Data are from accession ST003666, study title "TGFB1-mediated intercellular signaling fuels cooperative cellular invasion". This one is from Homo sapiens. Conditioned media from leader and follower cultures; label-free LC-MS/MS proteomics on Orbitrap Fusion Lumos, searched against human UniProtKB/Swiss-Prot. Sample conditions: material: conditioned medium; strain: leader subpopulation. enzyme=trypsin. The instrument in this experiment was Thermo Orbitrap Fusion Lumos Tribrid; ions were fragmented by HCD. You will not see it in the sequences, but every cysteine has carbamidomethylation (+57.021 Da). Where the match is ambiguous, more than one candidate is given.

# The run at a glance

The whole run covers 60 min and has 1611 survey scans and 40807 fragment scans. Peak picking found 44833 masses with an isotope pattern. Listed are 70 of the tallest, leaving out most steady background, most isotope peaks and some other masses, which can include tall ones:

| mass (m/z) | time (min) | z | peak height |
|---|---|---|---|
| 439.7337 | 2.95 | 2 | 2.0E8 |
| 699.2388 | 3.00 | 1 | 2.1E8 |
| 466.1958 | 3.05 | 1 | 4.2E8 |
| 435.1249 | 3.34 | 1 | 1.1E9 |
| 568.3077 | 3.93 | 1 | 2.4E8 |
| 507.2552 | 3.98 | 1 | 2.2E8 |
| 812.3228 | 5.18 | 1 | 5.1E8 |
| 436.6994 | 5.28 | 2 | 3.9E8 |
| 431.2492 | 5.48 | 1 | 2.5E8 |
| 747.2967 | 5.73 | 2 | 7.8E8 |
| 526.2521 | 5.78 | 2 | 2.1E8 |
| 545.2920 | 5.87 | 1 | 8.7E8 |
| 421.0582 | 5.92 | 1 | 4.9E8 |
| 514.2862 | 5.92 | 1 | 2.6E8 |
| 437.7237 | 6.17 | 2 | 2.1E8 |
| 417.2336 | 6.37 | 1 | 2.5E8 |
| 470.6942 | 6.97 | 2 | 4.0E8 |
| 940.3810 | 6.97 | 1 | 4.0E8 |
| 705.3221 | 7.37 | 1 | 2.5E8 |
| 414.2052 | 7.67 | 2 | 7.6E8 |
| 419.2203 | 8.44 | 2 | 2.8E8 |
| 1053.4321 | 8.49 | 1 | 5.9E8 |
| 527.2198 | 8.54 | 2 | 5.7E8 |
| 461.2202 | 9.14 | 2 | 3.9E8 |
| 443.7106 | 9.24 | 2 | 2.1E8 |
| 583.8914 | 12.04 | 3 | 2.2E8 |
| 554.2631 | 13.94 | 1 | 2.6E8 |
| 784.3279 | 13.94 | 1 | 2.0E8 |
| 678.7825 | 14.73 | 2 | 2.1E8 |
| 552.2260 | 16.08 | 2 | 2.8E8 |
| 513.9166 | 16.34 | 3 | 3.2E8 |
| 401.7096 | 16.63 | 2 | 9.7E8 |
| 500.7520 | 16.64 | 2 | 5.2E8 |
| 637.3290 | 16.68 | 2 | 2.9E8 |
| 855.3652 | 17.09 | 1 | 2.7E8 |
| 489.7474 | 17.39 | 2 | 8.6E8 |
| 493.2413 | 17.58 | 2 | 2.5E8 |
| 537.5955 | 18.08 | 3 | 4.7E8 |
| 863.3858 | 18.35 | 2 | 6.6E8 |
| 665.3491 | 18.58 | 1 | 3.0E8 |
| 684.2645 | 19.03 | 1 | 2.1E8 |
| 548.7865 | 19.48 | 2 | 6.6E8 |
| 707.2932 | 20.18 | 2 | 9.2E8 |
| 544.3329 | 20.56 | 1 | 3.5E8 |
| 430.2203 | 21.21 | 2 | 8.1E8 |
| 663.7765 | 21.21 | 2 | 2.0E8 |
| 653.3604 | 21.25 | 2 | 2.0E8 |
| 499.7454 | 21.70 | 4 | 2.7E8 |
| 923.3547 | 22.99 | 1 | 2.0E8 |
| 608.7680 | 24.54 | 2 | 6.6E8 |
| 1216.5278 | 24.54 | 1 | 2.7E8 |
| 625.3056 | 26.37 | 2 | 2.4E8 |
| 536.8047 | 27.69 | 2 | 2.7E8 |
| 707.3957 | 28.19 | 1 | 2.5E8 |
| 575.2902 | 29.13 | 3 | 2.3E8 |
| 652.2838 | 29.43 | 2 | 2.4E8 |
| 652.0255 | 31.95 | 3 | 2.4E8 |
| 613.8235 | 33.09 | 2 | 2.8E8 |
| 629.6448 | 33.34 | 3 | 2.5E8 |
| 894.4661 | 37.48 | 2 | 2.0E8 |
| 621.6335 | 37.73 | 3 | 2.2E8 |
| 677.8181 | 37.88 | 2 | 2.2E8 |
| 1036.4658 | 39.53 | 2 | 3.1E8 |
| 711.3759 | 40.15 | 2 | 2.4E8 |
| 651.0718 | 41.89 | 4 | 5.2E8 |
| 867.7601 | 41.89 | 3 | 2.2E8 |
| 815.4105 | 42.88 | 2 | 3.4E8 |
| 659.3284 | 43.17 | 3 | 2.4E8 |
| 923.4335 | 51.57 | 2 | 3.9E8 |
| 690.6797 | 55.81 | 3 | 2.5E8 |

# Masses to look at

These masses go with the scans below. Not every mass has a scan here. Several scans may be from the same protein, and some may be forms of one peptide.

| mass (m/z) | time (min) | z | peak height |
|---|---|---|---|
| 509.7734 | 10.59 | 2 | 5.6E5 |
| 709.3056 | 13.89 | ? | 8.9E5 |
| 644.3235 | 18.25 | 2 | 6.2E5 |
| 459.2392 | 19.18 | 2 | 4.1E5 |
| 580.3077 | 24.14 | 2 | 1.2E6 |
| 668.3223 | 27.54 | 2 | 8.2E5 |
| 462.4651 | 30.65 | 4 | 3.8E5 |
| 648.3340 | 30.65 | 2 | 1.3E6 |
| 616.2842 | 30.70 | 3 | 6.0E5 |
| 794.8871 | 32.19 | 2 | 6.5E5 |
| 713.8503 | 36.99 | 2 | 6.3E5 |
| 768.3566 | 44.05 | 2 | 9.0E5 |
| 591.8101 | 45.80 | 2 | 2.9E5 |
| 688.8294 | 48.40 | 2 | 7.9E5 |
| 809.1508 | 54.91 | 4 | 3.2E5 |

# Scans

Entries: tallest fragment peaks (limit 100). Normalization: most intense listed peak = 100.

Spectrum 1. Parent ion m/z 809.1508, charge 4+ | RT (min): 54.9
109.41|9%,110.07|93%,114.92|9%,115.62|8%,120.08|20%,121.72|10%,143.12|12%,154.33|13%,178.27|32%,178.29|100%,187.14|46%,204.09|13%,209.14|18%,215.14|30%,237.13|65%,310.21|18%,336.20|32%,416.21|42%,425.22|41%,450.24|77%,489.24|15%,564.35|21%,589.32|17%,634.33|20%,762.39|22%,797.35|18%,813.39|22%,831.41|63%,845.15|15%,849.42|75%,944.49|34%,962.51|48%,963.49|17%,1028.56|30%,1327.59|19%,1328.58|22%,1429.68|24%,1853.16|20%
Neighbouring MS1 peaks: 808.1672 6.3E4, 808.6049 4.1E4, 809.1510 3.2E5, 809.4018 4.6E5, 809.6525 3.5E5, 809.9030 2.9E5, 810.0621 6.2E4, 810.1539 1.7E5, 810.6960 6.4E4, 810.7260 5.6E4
Peptide matches:
1. VHVNPSQSLLTLEGDDVETFNHALQHVAY (90%)
Assigned peaks: 110.07 [Imm-H], 120.08 [Imm-F], 187.14 [internal LT-CO], 209.14 [a2], 215.14 [internal LT], 237.13 [b2], 336.20 [b3], 416.21 [b8-H2O++], 425.22 [b8++], 450.24 [b4], 489.24 [y4], 634.33 [b6], 762.39 [b7], 813.39 [y14-H2O++], 831.41 [b8-H2O], 849.42 [b8], 944.49 [b9-H2O], 962.51 [b9], 1429.68 [y12]

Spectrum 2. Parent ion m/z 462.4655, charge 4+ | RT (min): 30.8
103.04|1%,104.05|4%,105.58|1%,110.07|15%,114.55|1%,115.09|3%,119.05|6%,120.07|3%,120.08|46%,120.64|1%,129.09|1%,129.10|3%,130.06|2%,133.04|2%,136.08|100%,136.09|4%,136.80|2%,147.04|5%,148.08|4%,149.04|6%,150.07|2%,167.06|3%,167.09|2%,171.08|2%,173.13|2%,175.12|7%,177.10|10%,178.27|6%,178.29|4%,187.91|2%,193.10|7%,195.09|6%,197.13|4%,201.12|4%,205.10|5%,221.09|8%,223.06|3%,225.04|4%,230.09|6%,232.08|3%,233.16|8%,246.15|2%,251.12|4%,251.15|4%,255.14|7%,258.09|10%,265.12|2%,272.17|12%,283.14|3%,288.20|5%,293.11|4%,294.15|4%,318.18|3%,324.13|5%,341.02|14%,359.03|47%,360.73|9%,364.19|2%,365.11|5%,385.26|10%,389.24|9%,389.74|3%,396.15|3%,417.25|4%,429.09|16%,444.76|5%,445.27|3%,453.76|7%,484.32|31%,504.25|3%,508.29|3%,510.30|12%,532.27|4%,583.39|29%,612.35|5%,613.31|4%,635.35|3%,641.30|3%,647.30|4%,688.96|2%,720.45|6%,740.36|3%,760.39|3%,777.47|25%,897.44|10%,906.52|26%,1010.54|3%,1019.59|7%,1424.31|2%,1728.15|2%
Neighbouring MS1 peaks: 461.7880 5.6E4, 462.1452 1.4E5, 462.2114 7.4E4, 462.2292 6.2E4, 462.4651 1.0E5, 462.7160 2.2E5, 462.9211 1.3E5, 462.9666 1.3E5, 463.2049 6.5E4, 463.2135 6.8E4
Peptide matches:
1. MFYEEHLHLDDEIR (99%)
Assigned peaks: 104.05 [Imm-M], 110.07 [Imm-H], 120.08 [Imm-F], 136.08 [Imm-Y], 175.12 [y1], 251.12 [a2], 288.20 [y2], 396.15 [internal EEH], 417.25 [y3], 532.27 [y4], 647.30 [y5], 760.39 [y6], 897.44 [y7], 1010.54 [y8]
Probable second peptide in the scan: YGFIEGHVVIPR (3+), giving 221.09 [b2], 272.17 [y2], 385.26 [y3], 484.32 [y4], 583.39 [y5], 720.45 [y6], 777.47 [y7], 906.52 [y8]

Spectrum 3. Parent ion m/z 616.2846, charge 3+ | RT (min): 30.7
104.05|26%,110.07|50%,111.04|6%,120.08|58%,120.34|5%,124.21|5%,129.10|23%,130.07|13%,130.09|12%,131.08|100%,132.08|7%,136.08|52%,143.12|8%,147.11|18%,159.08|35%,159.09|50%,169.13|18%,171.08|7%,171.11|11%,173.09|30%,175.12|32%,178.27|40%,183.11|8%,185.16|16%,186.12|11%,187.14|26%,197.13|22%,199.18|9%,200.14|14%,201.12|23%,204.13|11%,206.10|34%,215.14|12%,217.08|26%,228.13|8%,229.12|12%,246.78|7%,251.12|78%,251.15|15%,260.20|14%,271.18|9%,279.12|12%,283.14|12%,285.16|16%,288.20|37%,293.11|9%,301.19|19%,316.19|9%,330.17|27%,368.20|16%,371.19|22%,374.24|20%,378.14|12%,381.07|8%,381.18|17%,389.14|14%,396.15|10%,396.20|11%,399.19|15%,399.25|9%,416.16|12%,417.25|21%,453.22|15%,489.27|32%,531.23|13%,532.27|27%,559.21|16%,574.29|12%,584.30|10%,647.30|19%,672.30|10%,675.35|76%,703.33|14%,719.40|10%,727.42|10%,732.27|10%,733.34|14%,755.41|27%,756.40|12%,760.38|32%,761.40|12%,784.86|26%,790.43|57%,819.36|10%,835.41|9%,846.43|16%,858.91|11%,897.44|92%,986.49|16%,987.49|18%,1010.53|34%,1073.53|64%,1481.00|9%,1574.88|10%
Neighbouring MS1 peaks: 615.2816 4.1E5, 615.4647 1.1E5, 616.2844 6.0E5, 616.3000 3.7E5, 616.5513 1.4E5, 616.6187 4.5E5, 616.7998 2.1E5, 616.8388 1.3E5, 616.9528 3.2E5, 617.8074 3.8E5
The same neutral mass as scan 2, at another charge and at about the same time. The peaks in common include that scan's y1, y2, y3, y4, y5, y6, y7 and y8.
Peptide matches:
1. MFYEEHLHLDDEIR (99%)
Assigned peaks: 104.05 [Imm-M], 110.07 [Imm-H], 120.08 [Imm-F], 136.08 [Imm-Y], 175.12 [y1], 251.12 [a2], 271.18 [y2-NH3], 279.12 [b2], 288.20 [y2], 417.25 [y3], 532.27 [y4], 559.21 [internal YEEH], 574.29 [y9++], 647.30 [y5], 760.38 [y6], 784.86 [y12++], 897.44 [y7], 1010.53 [y8]

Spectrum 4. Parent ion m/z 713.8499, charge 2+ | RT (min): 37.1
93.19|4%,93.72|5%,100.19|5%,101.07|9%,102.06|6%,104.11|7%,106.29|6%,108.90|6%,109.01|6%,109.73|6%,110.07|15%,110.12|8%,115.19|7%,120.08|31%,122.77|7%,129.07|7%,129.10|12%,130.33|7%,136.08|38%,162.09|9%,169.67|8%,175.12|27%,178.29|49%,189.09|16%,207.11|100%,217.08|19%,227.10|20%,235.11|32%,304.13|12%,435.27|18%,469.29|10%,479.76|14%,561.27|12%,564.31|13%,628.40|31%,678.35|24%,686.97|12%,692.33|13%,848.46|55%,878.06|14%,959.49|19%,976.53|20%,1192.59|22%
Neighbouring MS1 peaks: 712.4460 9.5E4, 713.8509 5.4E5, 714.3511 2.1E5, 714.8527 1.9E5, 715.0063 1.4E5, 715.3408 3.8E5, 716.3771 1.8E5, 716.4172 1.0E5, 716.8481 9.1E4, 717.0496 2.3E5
Peptide matches:
1. SFSEQGINEFLR (99%)
Assigned peaks: 101.07 [Imm-Q], 102.06 [Imm-E], 120.08 [Imm-F], 175.12 [y1], 189.09 [internal SE-CO], 207.11 [a2], 217.08 [internal SE], 235.11 [b2], 304.13 [b3-H2O], 435.27 [y3], 479.76 [y8-H2O++], 564.31 [y4], 678.35 [y5], 848.46 [y7], 959.49 [y8-NH3], 976.53 [y8], 1192.59 [y10]

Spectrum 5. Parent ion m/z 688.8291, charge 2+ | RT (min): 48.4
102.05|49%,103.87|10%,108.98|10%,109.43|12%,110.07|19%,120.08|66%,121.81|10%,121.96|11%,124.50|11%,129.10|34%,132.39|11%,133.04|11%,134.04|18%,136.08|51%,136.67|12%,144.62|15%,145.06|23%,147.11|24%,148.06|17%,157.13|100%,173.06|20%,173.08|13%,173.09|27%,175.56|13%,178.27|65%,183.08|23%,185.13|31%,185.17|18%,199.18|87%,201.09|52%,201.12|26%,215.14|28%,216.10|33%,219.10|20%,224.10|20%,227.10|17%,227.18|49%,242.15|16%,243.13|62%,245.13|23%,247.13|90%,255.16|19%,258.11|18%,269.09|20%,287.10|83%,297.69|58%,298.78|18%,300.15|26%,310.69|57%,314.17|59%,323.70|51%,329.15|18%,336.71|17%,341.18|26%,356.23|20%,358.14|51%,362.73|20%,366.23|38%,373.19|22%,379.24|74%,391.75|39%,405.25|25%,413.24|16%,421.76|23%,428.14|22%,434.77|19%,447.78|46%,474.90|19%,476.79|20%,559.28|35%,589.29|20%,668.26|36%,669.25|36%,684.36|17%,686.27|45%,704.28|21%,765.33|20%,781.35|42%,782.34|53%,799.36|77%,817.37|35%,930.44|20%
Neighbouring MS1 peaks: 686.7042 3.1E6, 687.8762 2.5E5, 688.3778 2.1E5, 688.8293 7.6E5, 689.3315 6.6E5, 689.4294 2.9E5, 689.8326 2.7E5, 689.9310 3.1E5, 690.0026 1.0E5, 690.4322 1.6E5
Peptide matches:
1. DGNASGTTLLEALD (99%)
Assigned peaks: 102.05 [Imm-E], 134.04 [y1], 145.06 [a2], 173.06 [b2], 216.10 [internal ASG], 247.13 [y2], 269.09 [b3-H2O], 287.10 [b3], 300.15 [y3-H2O], 314.17 [internal LEA], 358.14 [b4], 428.14 [b5-NH3], 686.27 [b8-H2O], 704.28 [b8], 799.36 [b9-H2O], 817.37 [b9]

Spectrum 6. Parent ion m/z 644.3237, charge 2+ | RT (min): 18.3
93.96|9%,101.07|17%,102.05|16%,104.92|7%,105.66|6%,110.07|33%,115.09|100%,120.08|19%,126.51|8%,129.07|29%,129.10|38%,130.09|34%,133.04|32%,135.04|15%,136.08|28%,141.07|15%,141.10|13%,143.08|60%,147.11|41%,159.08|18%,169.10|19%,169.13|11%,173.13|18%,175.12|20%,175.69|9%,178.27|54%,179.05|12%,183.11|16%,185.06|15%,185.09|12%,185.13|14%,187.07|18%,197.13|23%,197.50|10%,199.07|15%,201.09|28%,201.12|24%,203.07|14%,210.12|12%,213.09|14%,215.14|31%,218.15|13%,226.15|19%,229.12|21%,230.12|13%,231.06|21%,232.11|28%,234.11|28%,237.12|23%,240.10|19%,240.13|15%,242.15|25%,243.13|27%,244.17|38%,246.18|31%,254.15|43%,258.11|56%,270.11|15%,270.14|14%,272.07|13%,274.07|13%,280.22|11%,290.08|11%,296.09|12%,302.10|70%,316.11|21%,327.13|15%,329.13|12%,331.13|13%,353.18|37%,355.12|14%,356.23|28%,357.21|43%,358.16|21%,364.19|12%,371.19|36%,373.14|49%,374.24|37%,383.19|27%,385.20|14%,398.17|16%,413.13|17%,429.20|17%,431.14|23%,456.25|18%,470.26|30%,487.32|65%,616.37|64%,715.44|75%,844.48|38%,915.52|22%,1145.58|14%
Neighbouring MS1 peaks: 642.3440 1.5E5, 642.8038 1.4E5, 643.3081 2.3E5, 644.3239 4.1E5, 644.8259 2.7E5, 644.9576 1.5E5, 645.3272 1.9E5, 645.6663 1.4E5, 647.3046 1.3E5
Peptide matches:
1. AADDAEVEIQVK (99%)
Assigned peaks: 101.07 [Imm-Q], 102.05 [Imm-E], 115.09 [a2], 129.10 [y1-H2O], 130.09 [y1-NH3], 143.08 [b2], 147.11 [y1], 230.12 [a3], 240.10 [b3-H2O], 246.18 [y2], 258.11 [b3], 302.10 [internal ADD], 316.11 [internal DAE], 353.18 [internal EIQ-H2O], 355.12 [b4-H2O], 356.23 [y3-H2O], 357.21 [y3-NH3], 358.16 [internal EVE], 371.19 [internal EIQ], 373.14 [b4], 374.24 [y3], 429.20 [internal AEVE], 431.14 [internal DDAE], 470.26 [internal VEIQ], 487.32 [y4], 616.37 [y5], 715.44 [y6], 844.48 [y7], 915.52 [y8]

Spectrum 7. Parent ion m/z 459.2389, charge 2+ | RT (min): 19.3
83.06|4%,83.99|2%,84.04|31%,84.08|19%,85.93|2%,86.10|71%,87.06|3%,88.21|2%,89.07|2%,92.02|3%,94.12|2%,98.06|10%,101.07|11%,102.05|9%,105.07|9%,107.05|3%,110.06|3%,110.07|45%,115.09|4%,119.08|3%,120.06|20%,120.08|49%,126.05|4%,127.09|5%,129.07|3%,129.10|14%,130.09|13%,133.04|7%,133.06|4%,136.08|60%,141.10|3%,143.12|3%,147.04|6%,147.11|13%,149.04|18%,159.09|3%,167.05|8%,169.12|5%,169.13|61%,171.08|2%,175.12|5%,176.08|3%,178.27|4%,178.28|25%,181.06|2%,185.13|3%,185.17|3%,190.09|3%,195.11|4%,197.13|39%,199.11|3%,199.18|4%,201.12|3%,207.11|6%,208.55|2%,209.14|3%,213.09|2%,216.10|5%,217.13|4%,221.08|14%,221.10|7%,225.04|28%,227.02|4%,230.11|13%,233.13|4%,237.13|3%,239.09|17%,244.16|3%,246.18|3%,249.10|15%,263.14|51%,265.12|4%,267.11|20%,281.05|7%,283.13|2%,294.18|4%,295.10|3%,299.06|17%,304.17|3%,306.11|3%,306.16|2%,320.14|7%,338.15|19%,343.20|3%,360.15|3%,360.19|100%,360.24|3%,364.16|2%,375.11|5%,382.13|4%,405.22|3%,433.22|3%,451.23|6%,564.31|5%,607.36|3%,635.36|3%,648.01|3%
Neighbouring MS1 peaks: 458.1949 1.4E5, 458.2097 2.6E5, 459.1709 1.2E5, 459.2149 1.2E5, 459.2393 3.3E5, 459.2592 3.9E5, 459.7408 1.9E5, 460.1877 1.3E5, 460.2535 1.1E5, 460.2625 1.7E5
Peptide matches:
1. EHALLAYT (70%)
Assigned peaks: 84.04 [Imm-E-H2O], 86.10 [Imm-L/I], 102.05 [a1], 110.07 [Imm-H], 120.06 [y1], 136.08 [Imm-Y], 249.10 [b2-H2O], 265.12 [y2-H2O], 267.11 [b2], 283.13 [y2], 320.14 [b3-H2O], 338.15 [b3], 433.22 [b4-H2O], 451.23 [b4], 564.31 [b5]

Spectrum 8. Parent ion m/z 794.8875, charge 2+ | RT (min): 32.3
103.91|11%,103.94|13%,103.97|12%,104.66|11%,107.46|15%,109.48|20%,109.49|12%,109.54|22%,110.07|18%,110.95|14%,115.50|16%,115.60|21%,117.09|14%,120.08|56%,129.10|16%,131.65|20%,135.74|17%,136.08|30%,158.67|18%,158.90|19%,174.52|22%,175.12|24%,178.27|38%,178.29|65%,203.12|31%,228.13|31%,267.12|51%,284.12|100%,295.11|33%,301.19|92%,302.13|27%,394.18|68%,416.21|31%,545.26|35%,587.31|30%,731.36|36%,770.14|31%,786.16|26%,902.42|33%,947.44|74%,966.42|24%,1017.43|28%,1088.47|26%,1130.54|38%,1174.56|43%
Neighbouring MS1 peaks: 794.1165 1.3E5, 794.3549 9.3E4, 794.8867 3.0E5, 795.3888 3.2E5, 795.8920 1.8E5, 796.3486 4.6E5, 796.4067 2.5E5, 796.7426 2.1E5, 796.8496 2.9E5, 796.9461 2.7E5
Peptide matches:
1. DSVINLSESVEDGPK (99%)
Assigned peaks: 129.10 [y1-H2O], 284.12 [b3-H2O], 301.19 [y3], 302.13 [b3], 416.21 [y4], 545.26 [y5], 731.36 [y7], 947.44 [y9], 1174.56 [y11]

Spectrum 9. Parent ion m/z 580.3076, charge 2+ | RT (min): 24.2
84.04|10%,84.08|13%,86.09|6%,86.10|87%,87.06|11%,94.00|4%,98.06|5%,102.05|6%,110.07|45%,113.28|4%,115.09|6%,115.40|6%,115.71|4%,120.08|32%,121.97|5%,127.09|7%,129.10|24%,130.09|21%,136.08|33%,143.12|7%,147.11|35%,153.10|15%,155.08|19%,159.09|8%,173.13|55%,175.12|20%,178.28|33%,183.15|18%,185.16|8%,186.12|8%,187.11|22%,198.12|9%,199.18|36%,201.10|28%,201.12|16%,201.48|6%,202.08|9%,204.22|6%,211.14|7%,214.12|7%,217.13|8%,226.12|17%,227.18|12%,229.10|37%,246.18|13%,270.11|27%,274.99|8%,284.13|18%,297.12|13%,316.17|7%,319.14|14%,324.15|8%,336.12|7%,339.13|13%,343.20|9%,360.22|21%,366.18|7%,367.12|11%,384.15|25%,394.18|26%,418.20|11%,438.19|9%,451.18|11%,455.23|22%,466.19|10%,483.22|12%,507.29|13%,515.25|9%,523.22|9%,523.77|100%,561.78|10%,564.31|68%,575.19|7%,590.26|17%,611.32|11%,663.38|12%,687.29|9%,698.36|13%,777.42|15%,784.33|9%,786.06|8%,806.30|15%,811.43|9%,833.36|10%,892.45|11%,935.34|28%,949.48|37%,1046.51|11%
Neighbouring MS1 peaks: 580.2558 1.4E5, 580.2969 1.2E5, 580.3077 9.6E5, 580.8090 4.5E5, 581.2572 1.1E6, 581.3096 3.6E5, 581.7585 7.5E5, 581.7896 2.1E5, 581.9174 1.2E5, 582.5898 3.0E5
Peptide matches:
1. LPGDNVGFNVK (99%)
Assigned peaks: 84.08 [Imm-K-NH3], 86.10 [Imm-L/I], 87.06 [Imm-N], 120.08 [Imm-F], 129.10 [y1-H2O], 130.09 [y1-NH3], 147.11 [y1], 183.15 [a2], 211.14 [b2], 246.18 [y2], 270.11 [internal PGD], 319.14 [internal GFN], 343.20 [y3-NH3], 360.22 [y3], 384.15 [internal PGDN], 483.22 [internal PGDNV], 507.29 [y4], 515.25 [y10-NH3++], 523.77 [y10++], 564.31 [y5], 663.38 [y6], 777.42 [y7], 892.45 [y8], 949.48 [y9], 1046.51 [y10]

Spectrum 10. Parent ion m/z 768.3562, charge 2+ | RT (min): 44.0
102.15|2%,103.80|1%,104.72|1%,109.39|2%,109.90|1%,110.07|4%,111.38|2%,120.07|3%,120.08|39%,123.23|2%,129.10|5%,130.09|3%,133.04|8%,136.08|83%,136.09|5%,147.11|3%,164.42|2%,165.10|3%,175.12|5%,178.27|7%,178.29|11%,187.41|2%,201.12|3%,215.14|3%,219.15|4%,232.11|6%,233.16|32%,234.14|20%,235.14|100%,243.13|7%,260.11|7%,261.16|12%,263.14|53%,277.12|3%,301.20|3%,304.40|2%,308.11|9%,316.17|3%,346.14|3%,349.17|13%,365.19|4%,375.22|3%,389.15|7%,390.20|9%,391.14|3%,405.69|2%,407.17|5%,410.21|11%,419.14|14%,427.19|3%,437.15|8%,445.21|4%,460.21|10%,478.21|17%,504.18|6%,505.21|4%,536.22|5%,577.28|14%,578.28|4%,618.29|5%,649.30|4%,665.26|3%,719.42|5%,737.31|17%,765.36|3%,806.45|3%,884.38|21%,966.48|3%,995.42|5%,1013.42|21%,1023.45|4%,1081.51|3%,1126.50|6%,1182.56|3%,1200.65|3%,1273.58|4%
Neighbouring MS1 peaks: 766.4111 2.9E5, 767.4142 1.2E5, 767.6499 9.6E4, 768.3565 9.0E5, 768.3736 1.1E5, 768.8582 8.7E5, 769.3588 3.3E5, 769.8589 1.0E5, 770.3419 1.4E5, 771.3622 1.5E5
Peptide matches:
1. YVFIEFCVEDSK (99%)
Assigned peaks: 120.08 [Imm-F], 129.10 [y1-H2O], 130.09 [y1-NH3], 133.04 [Imm-C(cam)], 136.08 [Imm-Y], 147.11 [y1], 215.14 [internal IE-CO], 232.11 [internal CV-CO], 233.16 [internal FI-CO], 234.14 [y2], 235.14 [a2], 243.13 [internal IE], 260.11 [internal CV], 261.16 [internal FI], 263.14 [b2], 277.12 [internal EF], 308.11 [internal FC], 349.17 [y3], 389.15 [internal CVE], 390.20 [internal FIE], 407.17 [internal FCV], 410.21 [b3], 419.14 [internal EFC-H2O], 437.15 [internal EFC], 460.21 [y4-H2O], 478.21 [y4], 504.18 [internal CVED], 536.22 [internal EFCV], 577.28 [y5], 737.31 [y6], 884.38 [y7], 995.42 [y8-H2O], 1013.42 [y8], 1126.50 [y9], 1273.58 [y10]

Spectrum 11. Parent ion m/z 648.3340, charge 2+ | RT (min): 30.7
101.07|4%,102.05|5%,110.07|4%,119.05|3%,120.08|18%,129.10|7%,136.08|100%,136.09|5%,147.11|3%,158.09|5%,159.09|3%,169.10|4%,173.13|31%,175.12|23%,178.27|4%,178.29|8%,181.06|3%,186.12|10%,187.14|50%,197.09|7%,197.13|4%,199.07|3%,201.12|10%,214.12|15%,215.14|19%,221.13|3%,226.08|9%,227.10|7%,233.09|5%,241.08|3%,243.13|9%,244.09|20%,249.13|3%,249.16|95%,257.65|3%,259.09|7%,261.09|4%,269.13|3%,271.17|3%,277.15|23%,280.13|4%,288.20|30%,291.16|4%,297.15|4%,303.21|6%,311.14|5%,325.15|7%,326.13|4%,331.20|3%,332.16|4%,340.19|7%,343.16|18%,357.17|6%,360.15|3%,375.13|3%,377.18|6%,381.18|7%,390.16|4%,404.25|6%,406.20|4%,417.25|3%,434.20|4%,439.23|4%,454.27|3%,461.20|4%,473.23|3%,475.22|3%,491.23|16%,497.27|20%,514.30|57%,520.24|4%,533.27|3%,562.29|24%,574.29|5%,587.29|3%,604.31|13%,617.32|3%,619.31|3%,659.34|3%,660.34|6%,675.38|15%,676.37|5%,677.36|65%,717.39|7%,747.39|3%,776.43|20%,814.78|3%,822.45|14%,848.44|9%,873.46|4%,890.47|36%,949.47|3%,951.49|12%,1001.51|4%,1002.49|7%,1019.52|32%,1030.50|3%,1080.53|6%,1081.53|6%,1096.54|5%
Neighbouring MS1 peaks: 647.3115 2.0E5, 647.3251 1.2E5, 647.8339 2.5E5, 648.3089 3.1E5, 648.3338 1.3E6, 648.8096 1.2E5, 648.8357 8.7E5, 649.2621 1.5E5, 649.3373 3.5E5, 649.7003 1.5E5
Peptide matches:
1. YLENVYPELR (99%)
Assigned peaks: 102.05 [Imm-E], 136.08 [Imm-Y], 158.09 [y1-NH3], 175.12 [y1], 186.12 [internal NV-CO], 214.12 [internal NV], 215.14 [internal LE-CO], 226.08 [internal EN-H2O], 227.10 [internal PE], 243.13 [internal LE], 244.09 [internal EN], 249.16 [a2], 271.17 [y2-NH3], 277.15 [b2], 288.20 [y2], 325.15 [internal ENV-H2O], 340.19 [internal PEL], 343.16 [internal ENV], 357.17 [internal LEN], 377.18 [internal NVY], 390.16 [internal YPE], 406.20 [b3], 417.25 [y3], 497.27 [y4-NH3], 514.30 [y4], 520.24 [b4], 619.31 [b5], 660.34 [y5-NH3], 677.36 [y5], 776.43 [y6], 890.47 [y7], 1002.49 [y8-NH3], 1019.52 [y8]

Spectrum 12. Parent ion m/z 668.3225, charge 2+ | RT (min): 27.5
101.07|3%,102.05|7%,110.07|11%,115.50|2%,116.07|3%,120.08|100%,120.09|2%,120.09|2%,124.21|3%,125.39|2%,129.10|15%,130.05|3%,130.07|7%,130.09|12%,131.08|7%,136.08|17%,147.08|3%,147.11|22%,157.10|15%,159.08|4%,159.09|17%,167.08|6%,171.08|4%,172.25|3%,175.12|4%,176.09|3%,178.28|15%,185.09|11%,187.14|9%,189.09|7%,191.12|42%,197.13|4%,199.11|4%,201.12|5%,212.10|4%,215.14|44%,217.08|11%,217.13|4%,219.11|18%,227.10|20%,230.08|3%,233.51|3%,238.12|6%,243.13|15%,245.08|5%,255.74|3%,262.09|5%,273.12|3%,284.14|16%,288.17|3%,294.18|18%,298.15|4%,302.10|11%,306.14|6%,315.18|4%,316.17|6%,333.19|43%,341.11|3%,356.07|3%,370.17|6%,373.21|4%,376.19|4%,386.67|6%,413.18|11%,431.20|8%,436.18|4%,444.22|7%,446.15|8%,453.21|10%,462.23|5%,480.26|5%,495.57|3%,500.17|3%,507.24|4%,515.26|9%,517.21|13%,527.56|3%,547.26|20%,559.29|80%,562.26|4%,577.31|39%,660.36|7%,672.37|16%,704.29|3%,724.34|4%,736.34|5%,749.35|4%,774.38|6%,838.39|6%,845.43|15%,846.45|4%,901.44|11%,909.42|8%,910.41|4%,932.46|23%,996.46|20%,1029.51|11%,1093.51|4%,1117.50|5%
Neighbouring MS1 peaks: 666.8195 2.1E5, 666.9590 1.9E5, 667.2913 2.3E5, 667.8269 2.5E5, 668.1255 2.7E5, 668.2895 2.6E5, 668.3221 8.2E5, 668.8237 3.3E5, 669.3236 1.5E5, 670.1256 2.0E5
Peptide matches:
1. LEPSANM[Oxidation]PWFK (99%)
Assigned peaks: 102.05 [Imm-E], 120.08 [Imm-F], 129.10 [y1-H2O], 130.09 [y1-NH3], 147.11 [y1], 159.09 [Imm-W], 215.14 [a2], 243.13 [b2], 273.12 [internal SAN], 294.18 [y2], 370.17 [internal PSAN], 480.26 [y3], 515.26 [y9-CH4SO++], 517.21 [internal PSANM[Oxidation]], 547.26 [y9++], 577.31 [y4], 724.34 [y5], 838.39 [y6], 845.43 [y7-CH4SO], 909.42 [y7], 932.46 [y8-CH4SO], 996.46 [y8], 1029.51 [y9-CH4SO], 1093.51 [y9]

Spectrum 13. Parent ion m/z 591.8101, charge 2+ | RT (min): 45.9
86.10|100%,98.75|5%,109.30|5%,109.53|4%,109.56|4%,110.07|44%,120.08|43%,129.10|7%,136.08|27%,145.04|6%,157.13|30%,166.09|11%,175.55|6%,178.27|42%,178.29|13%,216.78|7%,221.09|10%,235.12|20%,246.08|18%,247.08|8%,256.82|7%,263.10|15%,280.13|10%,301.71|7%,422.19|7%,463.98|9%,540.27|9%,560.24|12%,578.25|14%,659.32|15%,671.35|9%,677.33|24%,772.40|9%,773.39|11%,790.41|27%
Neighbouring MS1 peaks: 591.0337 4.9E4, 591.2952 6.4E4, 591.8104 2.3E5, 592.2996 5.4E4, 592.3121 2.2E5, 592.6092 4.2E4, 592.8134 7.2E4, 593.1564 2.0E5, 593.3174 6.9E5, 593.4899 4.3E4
Peptide matches:
1. HPEVDVLINF (99%)
Assigned peaks: 86.10 [Imm-L/I], 110.07 [Imm-H], 120.08 [Imm-F], 166.09 [y1], 235.12 [b2], 263.10 [y2-NH3], 280.13 [y2], 560.24 [b5-H2O], 578.25 [b5], 659.32 [b6-H2O], 677.33 [b6], 772.40 [b7-H2O], 790.41 [b7]

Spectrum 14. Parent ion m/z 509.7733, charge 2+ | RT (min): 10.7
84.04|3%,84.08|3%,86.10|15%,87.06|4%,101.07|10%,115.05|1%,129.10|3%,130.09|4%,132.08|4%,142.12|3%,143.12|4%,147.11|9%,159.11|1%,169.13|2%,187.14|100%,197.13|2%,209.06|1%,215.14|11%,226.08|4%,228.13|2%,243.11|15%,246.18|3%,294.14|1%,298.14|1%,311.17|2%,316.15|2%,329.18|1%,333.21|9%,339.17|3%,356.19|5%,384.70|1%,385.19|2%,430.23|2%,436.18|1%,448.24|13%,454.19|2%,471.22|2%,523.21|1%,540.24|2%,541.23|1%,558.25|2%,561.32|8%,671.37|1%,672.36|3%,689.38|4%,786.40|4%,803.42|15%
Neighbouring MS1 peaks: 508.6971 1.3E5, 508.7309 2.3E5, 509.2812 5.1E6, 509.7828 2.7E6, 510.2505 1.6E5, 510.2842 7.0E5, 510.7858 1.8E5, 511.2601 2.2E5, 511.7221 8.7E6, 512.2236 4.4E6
Peptide matches:
1. KVIDDTNIT (70%)
Assigned peaks: 84.08 [Imm-K-NH3], 86.10 [Imm-L/I], 87.06 [Imm-N], 215.14 [y2-H2O], 329.18 [y3-H2O], 384.70 [b7-H2O++], 385.19 [b7-NH3++], 430.23 [y4-H2O], 448.24 [y4], 672.36 [b6], 786.40 [b7]

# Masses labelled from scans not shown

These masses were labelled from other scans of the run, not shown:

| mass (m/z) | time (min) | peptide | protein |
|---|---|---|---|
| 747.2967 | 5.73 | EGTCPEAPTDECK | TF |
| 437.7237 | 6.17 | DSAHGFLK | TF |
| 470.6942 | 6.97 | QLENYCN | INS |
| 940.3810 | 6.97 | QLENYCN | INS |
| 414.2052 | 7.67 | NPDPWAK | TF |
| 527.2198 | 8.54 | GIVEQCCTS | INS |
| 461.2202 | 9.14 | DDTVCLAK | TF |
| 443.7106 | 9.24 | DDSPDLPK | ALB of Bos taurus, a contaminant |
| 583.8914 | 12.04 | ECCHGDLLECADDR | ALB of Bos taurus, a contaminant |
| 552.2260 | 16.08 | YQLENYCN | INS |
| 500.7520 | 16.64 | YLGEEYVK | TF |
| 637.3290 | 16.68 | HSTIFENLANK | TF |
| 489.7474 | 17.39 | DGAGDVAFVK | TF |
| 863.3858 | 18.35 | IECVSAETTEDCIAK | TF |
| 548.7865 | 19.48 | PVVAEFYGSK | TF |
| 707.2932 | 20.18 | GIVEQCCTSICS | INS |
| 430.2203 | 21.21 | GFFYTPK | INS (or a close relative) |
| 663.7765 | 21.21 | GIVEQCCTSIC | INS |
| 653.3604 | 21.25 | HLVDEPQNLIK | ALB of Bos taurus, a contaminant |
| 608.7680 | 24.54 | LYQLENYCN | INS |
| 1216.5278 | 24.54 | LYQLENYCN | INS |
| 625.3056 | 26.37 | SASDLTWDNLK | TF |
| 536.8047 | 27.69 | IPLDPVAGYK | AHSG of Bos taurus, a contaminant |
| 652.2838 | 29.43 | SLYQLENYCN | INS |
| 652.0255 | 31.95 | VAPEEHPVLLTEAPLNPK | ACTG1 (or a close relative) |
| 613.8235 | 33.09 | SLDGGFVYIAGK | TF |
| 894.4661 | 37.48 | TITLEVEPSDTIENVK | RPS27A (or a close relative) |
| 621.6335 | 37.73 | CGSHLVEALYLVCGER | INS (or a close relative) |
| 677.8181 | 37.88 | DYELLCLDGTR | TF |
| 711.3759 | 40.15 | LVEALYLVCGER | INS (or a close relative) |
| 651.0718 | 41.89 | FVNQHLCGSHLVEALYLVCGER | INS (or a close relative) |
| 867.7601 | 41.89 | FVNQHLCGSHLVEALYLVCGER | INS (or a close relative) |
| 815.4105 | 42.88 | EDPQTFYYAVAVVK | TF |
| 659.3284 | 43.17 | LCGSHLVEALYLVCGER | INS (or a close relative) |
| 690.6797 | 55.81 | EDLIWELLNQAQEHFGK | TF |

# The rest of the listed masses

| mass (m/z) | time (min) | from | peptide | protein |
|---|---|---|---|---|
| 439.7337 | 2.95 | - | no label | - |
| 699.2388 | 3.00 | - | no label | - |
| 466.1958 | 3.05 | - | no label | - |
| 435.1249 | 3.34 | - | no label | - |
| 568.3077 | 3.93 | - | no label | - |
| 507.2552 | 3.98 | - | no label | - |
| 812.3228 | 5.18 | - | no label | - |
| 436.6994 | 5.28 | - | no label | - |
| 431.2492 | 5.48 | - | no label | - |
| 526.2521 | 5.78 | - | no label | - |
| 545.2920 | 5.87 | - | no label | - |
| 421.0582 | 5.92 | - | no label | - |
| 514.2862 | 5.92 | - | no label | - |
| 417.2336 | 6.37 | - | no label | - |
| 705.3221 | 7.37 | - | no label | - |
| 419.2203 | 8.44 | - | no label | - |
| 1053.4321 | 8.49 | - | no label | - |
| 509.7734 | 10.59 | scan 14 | KVIDDTNIT (uncertain) | KRT18 (or a close relative), if the peptide is right |
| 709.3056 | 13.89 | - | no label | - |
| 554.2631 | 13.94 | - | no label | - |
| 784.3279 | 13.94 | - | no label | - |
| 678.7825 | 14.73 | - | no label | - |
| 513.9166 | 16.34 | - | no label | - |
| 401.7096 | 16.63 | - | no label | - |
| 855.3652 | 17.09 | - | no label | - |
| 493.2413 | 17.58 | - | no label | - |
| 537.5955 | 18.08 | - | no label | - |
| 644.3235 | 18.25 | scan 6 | AADDAEVEIQVK | CLSTN3 |
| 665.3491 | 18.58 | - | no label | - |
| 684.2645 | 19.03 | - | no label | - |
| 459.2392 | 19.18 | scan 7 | EHALLAYT (uncertain) | EEF1A1 (or a close relative), if the peptide is right |
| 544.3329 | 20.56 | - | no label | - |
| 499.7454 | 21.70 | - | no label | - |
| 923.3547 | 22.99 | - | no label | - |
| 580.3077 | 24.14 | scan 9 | LPGDNVGFNVK | EEF1A1 (or a close relative) |
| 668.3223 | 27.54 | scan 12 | LEPSANM[Oxidation]PWFK | EEF1A1 (or a close relative) |
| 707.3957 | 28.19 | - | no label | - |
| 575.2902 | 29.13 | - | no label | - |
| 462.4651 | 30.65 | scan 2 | MFYEEHLHLDDEIR | ADI1 |
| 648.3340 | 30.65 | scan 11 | YLENVYPELR | GALNT2 |
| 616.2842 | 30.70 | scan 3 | MFYEEHLHLDDEIR | ADI1 |
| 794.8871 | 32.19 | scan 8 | DSVINLSESVEDGPK | MAN2A1 |
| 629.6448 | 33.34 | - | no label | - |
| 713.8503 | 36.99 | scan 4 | SFSEQGINEFLR | PDIA6 |
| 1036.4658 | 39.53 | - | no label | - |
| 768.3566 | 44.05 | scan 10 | YVFIEFCVEDSK | PTGES3 |
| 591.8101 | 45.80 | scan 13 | HPEVDVLINF | ACLY |
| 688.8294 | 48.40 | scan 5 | DGNASGTTLLEALD | EEF1A1 (or a close relative) |
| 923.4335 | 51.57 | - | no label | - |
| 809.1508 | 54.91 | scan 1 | VHVNPSQSLLTLEGDDVETFNHALQHVAY | CLSTN3 |

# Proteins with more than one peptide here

- Scans 1 and 6: 2 peptides of Calsyntenin-3 (CLSTN3, Q9BQT9). These scans cover residues 228-239 and 567-595 of its 956 residues.
- Scans 5, 9 and 12: 3 peptides of Elongation factor 1-alpha 1 (EEF1A1, P68104). These scans cover residues 202-212, 220-233 and 303-313 of its 462 residues. Each could also come from a close relative. Scan 7 may belong here too.